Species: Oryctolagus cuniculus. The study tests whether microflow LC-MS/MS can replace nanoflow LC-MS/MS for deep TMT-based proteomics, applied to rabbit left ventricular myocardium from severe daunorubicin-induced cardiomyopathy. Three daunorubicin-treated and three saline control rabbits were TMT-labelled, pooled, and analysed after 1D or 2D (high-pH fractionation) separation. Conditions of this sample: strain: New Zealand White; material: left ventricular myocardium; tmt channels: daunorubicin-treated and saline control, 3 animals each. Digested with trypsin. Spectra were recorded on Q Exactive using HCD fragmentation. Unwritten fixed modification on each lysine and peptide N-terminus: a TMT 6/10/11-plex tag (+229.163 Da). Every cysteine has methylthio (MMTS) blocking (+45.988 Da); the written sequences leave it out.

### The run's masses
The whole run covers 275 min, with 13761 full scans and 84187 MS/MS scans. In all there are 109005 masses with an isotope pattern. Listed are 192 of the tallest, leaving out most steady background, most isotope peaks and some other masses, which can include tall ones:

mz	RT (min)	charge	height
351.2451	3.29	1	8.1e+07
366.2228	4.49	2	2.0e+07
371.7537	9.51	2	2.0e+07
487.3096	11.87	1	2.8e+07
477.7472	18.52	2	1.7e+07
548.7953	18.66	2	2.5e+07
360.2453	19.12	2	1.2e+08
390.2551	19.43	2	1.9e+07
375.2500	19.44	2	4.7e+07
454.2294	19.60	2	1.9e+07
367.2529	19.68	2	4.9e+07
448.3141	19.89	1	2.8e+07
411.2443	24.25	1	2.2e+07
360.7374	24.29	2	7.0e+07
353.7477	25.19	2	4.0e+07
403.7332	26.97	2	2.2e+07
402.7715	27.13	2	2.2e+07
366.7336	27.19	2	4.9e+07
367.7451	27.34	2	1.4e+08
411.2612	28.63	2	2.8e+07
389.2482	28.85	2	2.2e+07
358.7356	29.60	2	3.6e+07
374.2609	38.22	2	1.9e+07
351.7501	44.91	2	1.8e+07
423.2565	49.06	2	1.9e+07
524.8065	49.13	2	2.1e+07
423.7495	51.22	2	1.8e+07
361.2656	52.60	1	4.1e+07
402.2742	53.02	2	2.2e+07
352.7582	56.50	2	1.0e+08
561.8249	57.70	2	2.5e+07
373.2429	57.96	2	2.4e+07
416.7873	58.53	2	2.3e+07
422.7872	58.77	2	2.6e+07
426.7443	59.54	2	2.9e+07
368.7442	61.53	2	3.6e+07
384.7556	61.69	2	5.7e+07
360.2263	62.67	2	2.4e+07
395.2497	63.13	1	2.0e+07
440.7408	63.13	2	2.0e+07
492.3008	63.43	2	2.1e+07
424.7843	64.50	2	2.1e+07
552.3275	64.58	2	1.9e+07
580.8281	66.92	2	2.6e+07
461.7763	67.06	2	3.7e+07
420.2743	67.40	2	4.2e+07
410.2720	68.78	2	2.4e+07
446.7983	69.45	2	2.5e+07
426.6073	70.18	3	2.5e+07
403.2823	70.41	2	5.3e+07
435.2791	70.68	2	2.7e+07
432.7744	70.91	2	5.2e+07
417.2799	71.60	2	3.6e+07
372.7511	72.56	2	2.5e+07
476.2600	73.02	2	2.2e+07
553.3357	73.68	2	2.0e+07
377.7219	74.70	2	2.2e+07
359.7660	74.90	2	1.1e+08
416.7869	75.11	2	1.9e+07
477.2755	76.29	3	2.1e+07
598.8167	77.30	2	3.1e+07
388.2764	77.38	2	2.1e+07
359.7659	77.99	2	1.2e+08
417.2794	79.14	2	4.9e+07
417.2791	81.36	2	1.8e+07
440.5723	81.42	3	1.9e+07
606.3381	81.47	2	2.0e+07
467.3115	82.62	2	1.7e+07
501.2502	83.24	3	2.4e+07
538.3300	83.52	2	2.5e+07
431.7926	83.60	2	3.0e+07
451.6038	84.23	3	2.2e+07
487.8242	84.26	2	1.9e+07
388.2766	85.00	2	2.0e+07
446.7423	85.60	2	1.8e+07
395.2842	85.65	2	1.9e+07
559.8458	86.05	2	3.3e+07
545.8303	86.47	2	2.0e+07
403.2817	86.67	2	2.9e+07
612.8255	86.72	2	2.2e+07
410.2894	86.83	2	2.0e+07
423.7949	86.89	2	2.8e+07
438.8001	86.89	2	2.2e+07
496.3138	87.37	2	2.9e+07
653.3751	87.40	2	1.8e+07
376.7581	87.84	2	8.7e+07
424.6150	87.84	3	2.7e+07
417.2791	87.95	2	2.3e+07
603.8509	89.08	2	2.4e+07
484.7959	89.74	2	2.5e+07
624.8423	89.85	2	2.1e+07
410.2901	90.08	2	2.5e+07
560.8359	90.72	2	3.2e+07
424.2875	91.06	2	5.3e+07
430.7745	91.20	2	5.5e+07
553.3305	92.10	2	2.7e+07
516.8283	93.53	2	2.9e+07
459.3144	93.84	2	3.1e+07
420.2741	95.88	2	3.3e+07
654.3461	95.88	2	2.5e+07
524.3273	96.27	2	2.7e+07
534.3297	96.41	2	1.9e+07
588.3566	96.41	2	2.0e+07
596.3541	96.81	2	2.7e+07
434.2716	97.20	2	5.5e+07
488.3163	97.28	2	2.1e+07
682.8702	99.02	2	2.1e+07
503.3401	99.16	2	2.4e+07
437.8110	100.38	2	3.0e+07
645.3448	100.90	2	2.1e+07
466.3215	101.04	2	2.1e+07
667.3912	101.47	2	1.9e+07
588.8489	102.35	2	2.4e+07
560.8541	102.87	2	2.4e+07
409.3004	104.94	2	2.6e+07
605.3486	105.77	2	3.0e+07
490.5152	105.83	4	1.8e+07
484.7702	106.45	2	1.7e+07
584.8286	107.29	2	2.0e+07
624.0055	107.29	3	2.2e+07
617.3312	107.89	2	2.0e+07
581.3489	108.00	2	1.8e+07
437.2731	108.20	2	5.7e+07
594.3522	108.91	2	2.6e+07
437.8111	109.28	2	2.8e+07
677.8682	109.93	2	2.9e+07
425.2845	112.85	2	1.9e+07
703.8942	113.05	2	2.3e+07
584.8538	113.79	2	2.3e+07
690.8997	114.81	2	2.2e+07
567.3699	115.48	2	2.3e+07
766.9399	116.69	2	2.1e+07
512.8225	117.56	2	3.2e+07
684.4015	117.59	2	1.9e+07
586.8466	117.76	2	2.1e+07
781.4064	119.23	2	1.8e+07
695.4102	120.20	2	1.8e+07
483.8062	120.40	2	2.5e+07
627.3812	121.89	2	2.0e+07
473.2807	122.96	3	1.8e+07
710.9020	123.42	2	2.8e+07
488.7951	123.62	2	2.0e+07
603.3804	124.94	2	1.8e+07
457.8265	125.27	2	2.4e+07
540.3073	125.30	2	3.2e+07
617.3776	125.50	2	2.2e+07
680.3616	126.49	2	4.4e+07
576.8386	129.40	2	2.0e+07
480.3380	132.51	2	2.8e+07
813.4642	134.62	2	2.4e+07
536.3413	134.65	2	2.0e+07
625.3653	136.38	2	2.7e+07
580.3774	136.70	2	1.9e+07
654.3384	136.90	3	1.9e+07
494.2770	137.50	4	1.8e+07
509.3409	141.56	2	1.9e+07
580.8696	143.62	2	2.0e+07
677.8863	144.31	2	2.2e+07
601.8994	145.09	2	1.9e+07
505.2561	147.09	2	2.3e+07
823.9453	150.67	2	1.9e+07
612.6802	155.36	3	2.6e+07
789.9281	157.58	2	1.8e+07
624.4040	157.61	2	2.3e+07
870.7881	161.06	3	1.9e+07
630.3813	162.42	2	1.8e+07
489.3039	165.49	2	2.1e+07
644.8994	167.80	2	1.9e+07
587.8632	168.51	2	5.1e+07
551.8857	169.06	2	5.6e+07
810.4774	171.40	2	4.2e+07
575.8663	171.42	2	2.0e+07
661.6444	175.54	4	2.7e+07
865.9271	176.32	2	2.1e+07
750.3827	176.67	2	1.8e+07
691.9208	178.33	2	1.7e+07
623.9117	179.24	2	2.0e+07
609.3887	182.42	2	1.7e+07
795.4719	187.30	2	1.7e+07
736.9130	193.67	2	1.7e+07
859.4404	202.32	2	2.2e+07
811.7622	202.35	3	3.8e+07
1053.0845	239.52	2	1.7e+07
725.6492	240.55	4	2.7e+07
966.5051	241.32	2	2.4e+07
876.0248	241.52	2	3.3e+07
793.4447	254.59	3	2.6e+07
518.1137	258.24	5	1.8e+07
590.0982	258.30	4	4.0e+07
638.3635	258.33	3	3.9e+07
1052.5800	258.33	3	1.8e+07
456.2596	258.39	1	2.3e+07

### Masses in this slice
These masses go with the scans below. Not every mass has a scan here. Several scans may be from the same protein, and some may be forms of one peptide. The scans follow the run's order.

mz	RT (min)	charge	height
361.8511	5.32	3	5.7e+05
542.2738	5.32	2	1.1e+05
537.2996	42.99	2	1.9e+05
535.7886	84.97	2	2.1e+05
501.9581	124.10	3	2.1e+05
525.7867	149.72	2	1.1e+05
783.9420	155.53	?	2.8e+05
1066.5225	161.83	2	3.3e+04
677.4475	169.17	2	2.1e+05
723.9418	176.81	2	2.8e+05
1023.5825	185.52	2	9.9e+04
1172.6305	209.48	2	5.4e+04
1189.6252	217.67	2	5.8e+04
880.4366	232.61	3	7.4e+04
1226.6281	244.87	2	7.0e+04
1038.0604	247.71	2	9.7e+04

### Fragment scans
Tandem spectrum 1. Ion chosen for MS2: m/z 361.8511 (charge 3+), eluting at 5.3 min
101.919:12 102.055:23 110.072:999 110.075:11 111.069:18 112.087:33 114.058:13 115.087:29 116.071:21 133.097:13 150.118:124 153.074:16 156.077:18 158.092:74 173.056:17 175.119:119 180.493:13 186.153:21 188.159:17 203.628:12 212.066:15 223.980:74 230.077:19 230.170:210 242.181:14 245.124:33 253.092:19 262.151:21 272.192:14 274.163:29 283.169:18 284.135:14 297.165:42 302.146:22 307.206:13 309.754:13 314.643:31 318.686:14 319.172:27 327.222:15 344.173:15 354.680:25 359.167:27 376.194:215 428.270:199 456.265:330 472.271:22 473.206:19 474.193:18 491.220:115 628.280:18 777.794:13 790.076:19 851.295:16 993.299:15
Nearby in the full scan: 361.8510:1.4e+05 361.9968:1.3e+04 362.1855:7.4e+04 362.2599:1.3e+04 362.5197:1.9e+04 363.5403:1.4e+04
Leading candidate: PEHDGGSR
Confidence in the match: confident, 99%
Other candidates: none found
Protein: Titin (Q28733)
Labelled peaks:
102.06 Imm-E
110.07 Imm-H
112.09 Imm-R-NH3
158.09 y1-NH3
173.06 int(DG)
175.12 y1
230.08 int(DGG)
230.17 whole tag
245.12 y2-NH3
253.09 int(HD)
262.15 y2
297.17 b3++
302.15 y3-NH3
314.64 y6++
319.17 y3
327.22 b1
354.68 b4++
359.17 y4-NH3
376.19 y4
428.27 a2
456.27 b2
473.21 y5-H2O
474.19 y5-NH3
491.22 y5
628.28 y6

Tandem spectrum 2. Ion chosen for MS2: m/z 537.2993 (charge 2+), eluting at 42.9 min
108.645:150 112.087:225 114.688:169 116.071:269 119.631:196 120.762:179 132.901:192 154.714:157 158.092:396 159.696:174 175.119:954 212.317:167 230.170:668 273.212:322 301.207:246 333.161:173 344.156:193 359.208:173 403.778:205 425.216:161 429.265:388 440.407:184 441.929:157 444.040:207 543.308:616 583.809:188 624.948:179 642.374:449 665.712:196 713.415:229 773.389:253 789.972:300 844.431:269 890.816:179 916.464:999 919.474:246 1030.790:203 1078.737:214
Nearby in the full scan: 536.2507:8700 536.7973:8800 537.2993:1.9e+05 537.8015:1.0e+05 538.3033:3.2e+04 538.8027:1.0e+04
Leading candidate: AQNVAGER
Confidence in the match: fairly confident, 85%
Other candidates: none found
Protein: Titin (Q28733)
Labelled peaks:
112.09 Imm-R-NH3
158.09 y1-NH3
175.12 y1
230.17 whole tag
273.21 a1
301.21 b1
344.16 y3-NH3
429.27 b2
543.31 b3
642.37 b4
713.42 b5
773.39 y7

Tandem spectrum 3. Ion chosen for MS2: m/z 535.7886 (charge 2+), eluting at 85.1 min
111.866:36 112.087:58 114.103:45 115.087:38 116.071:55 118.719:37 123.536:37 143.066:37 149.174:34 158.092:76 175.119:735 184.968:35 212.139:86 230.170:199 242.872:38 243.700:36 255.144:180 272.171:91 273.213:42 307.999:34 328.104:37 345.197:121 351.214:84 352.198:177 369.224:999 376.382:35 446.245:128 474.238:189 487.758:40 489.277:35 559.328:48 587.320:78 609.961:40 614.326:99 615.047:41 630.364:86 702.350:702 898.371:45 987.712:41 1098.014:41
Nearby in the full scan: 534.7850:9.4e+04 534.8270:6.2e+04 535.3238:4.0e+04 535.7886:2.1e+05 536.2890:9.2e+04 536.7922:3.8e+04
Leading candidate: DEIDPPR
Confidence in the match: confident, 99%
Other candidates: none found
Protein: Titin (Q28733)
Labelled peaks:
112.09 Imm-R-NH3
158.09 y1-NH3
175.12 y1
230.17 whole tag
255.14 y2-NH3
272.17 y2
345.20 b1
351.21 y3-H2O
352.20 y3-NH3
369.22 y3
446.25 a2
474.24 b2
559.33 a3
587.32 b3
702.35 b4

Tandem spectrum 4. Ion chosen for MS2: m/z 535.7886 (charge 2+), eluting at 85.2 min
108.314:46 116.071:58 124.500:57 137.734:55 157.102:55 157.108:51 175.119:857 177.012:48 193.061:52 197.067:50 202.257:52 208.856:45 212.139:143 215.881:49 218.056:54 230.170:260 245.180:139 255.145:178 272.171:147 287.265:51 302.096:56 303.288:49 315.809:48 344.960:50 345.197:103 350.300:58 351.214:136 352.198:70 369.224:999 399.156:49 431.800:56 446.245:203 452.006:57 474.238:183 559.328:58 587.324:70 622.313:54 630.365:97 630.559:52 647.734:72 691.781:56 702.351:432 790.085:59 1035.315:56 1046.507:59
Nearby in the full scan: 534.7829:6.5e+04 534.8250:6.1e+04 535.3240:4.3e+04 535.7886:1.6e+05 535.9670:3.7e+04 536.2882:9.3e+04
Same precursor as scan 3 and at about the same time. Shared peaks include scan 3's b1, b2, b3, b4, y1, y2 and y3.
Leading candidate: DEIDPPR
Confidence in the match: confident, 99%
Other candidates: none found
Protein: Titin (Q28733)
Labelled peaks:
157.11 y1-H2O
175.12 y1
230.17 whole tag
255.15 y2-NH3
272.17 y2
345.20 b1
351.21 y3-H2O
352.20 y3-NH3
369.22 y3
446.25 a2
474.24 b2
559.33 a3
587.32 b3
702.35 b4

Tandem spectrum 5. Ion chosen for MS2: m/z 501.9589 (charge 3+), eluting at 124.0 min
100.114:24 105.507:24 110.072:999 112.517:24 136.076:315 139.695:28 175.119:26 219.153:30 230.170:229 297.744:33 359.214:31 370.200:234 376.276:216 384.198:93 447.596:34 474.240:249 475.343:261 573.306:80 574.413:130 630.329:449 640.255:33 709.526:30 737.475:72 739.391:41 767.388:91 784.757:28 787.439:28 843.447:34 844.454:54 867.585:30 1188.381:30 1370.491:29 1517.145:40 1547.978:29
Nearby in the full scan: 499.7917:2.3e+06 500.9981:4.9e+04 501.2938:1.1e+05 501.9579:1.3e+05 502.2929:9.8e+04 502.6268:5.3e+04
Leading candidate: EDVGHYVVK
Confidence in the match: confident, 99%
Other candidates: none found
Protein: Titin (Q28733)
Labelled peaks:
110.07 Imm-H
136.08 Imm-Y
230.17 whole tag
359.21 b1
376.28 y1
384.20 b5++
474.24 b2
475.34 y2
573.31 b3
574.41 y3
630.33 b4
737.48 y4
739.39 a5
767.39 b5

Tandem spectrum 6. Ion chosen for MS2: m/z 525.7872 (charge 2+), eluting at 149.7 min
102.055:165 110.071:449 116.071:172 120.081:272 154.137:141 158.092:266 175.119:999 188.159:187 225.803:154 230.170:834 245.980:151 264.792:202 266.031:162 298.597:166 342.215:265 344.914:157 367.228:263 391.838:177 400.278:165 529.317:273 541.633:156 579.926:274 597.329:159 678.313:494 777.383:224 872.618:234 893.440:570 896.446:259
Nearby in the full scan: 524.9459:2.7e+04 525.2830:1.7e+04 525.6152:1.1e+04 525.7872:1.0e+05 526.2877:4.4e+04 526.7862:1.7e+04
Leading candidate: GLECVVR
Confidence in the match: fairly confident, 95%
Other candidates: none found
Protein: Titin (Q28733)
Labelled peaks:
102.06 Imm-E
158.09 y1-NH3
175.12 y1
230.17 whole tag
400.28 b2
529.32 b3
678.31 b4
777.38 b5

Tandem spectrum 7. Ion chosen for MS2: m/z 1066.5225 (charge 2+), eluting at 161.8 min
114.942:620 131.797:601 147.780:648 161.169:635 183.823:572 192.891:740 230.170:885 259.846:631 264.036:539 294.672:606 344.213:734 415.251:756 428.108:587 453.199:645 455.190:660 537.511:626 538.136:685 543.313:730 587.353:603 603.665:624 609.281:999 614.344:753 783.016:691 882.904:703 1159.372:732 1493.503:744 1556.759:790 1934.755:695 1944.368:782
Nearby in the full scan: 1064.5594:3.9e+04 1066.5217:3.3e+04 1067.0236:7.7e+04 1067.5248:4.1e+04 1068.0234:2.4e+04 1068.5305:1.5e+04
Leading candidate: NAAGAISPPSEPSDAITCR
Confidence in the match: fairly confident, 90%
Other candidates: none found
Protein: Titin (Q28733)
Labelled peaks:
230.17 whole tag
344.21 b1
415.25 b2
543.31 b4
609.28 y5
614.34 b5

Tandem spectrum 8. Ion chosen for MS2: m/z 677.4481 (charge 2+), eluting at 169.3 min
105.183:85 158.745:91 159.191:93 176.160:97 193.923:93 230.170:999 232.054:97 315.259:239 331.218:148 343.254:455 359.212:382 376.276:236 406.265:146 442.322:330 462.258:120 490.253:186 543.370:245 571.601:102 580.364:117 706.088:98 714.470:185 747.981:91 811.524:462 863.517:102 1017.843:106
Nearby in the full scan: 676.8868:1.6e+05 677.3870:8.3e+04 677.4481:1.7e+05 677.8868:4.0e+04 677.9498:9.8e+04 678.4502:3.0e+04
Leading candidate: IVTPPAGLK
Confidence in the match: confident, 99%
Other candidates: none found
Protein: Titin (Q28733)
Labelled peaks:
230.17 whole tag
315.26 a1
343.25 b1
376.28 y1
406.27 y6++
442.32 b2
543.37 b3
714.47 y5
811.52 y6

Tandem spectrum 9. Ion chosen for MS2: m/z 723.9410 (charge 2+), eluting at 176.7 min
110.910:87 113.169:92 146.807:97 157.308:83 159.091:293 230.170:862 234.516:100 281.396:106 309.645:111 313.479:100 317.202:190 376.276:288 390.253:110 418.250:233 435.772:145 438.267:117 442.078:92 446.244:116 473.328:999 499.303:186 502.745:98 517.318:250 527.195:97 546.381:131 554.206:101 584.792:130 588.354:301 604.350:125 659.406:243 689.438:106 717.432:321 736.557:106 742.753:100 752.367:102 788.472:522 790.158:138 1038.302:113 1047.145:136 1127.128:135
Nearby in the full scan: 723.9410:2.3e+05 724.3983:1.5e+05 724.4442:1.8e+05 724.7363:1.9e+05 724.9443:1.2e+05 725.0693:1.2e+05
Leading candidate: STVSLAWPK
Confidence in the match: confident, 99%
Other candidates: none found
Protein: Titin (Q28733)
Labelled peaks:
159.09 Imm-W
230.17 whole tag
317.20 b1
376.28 y1
390.25 a2
418.25 b2
473.33 y2
499.30 b3-H2O
517.32 b3
604.35 b4
659.41 y3
689.44 a5
717.43 b5
788.47 b6

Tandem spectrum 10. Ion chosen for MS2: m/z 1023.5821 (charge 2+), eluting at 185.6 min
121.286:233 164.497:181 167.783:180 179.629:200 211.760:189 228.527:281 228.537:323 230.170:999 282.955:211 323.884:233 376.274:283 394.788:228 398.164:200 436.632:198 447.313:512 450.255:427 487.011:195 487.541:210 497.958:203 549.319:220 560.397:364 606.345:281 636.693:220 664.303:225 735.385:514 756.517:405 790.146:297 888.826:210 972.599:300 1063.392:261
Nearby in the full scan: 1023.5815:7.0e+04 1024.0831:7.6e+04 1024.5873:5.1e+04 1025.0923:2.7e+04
Leading candidate: YGVGEPLESEPVIAK
Confidence in the match: confident, 99%
Other candidates: none found
Protein: Titin (Q28733)
Labelled peaks:
230.17 whole tag
376.27 y1
447.31 y2
450.26 b2
549.32 b3
560.40 y3
606.35 b4
735.39 b5
756.52 y5
972.60 y7

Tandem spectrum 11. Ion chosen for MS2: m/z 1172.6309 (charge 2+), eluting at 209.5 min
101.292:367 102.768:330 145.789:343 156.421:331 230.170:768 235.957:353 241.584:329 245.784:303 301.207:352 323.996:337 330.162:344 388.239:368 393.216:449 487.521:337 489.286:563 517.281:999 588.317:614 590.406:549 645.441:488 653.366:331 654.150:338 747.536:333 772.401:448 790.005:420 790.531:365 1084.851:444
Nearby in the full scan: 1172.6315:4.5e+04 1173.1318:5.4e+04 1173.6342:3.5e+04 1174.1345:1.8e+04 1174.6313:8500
Leading candidate: ASEAPSPPDSLNIMDITK
Confidence in the match: fairly confident, 90%
Other candidates: none found
Protein: Titin (Q28733)
Labelled peaks:
230.17 whole tag
301.21 b1
330.16 int(DIT)
388.24 b2
489.29 a3
517.28 b3
588.32 b4
590.41 y3
772.40 b6

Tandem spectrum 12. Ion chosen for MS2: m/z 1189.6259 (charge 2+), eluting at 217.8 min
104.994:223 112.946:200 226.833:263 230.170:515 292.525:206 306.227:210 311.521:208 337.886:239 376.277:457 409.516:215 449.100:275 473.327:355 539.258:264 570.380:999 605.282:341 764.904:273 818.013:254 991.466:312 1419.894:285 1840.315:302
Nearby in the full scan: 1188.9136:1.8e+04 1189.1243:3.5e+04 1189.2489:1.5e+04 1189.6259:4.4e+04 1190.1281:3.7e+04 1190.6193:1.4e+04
Leading candidate: MDEVTADSITISWEPPK picked at isotope +1
Confidence in the match: fairly confident, 90%
Other candidates: none found
Protein: Titin (Q28733)
Labelled peaks:
230.17 whole tag
376.28 y1
473.33 y2
570.38 y3
605.28 b3
991.47 b7

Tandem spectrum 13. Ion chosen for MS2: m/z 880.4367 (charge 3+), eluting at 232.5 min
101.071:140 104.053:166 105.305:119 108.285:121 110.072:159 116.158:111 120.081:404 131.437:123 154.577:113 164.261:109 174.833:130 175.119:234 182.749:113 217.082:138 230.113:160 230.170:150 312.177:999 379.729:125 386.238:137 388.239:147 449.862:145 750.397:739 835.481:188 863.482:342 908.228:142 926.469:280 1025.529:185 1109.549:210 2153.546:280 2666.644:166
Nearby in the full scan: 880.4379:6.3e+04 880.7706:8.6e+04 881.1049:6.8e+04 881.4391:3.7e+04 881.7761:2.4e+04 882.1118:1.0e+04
Leading candidate: ASFTNIMDTQFEVTGLVEDHR
Confidence in the match: fairly confident, 90%
Other candidates: none found
Protein: Titin (Q28733)
Labelled peaks:
101.07 Imm-Q
104.05 Imm-M
110.07 Imm-H
120.08 Imm-F
175.12 y1
217.08 int(DT)
230.11 int(TQ)
230.17 whole tag
312.18 y2
388.24 b2
750.40 b5
835.48 a6
863.48 b6
926.47 y8
1025.53 y9
1109.55 b8

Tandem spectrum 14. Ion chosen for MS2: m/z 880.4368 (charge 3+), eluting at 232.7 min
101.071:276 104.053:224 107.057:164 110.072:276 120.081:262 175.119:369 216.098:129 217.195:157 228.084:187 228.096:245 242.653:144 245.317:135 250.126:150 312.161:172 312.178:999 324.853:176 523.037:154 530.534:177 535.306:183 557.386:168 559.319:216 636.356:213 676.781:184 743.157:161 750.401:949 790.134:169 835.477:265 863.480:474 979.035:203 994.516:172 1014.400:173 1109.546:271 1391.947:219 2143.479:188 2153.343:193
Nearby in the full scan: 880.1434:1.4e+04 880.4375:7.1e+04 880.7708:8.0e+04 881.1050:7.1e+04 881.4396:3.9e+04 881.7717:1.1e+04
The same precursor as scan 13 and at about the same time. Recurring here: that scan's b5, b6, b8, y1 and y2.
Leading candidate: ASFTNIMDTQFEVTGLVEDHR
Confidence in the match: fairly confident, 90%
Other candidates: none found
Protein: Titin (Q28733)
Labelled peaks:
101.07 Imm-Q
104.05 Imm-M
110.07 Imm-H
120.08 Imm-F
175.12 y1
216.10 int(TN)
312.18 y2
535.31 b3
636.36 b4
750.40 b5
863.48 b6
994.52 b7
1109.55 b8

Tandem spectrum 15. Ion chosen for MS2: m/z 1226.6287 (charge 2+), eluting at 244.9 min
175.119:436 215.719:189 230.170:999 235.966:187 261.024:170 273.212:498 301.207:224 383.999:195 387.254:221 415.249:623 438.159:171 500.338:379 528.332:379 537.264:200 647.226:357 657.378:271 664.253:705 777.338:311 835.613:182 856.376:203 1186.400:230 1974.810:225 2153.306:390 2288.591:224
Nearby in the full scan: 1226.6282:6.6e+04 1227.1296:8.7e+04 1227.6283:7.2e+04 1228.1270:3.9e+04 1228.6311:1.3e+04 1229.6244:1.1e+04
Leading candidate: ANIENTESFTLLIIPECNR
Confidence in the match: fairly confident, 90%
Other candidates: none found
Protein: Titin (Q28733)
Labelled peaks:
175.12 y1
230.17 whole tag
273.21 a1
301.21 b1
387.25 a2
415.25 b2
438.16 y3
500.34 a3
528.33 b3
647.23 y5-NH3
657.38 b4
664.25 y5
777.34 y6

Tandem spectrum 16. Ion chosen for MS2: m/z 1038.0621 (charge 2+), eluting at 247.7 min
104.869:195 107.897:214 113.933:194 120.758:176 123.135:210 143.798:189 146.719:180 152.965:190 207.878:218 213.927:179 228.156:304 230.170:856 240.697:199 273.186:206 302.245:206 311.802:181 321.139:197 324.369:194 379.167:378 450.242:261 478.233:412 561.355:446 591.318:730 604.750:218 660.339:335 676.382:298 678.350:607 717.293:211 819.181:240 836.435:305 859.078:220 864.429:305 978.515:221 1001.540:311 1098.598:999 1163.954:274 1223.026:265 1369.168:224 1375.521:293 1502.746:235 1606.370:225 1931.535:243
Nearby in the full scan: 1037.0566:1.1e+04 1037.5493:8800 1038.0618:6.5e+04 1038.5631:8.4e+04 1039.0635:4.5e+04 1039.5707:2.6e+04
Leading candidate: CVLSWLPPLDDGGAK
Confidence in the match: confident, 99%
Other candidates: none found
Protein: Titin (Q28733)
Labelled peaks:
230.17 whole tag
379.17 b1
450.24 a2
478.23 b2
561.36 y4
591.32 b3
660.34 b4-H2O
676.38 y5
678.35 b4
836.44 a5
864.43 b5
1001.54 y8
1098.60 y9

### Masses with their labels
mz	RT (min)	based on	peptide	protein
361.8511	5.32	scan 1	PEHDGGSR	Titin (Q28733)
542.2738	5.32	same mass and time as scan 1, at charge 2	PEHDGGSR	Titin (Q28733)
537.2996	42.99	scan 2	AQNVAGER	Titin (Q28733)
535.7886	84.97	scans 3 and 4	DEIDPPR	Titin (Q28733)
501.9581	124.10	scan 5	EDVGHYVVK	Titin (Q28733)
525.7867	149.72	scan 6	GLECVVR	Titin (Q28733)
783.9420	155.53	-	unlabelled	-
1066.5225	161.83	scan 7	NAAGAISPPSEPSDAITCR	Titin (Q28733)
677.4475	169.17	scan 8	IVTPPAGLK	Titin (Q28733)
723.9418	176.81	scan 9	STVSLAWPK	Titin (Q28733)
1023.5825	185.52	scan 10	YGVGEPLESEPVIAK	Titin (Q28733)
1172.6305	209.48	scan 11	ASEAPSPPDSLNIMDITK	Titin (Q28733)
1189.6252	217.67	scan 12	MDEVTADSITISWEPPK picked at isotope +1	Titin (Q28733)
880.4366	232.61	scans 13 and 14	ASFTNIMDTQFEVTGLVEDHR	Titin (Q28733)
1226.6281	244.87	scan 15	ANIENTESFTLLIIPECNR	Titin (Q28733)
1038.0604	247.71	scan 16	CVLSWLPPLDDGGAK	Titin (Q28733)

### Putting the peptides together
- Scans 1, 2, 3, 4, 5, 6, 7, 8, 9, 10, 11, 12, 13, 14, 15 and 16: 14 peptides of Titin (Q28733). These scans cover residues 2753-2771, 2893-2919, 2951-2957, 3367-3385, 3504-3518, 3736-3744, 4004-4011, 4145-4153, 4182-4198, 4420-4440, 4468-4474, 4550-4557 and 4649-4663 of its 6875 residues.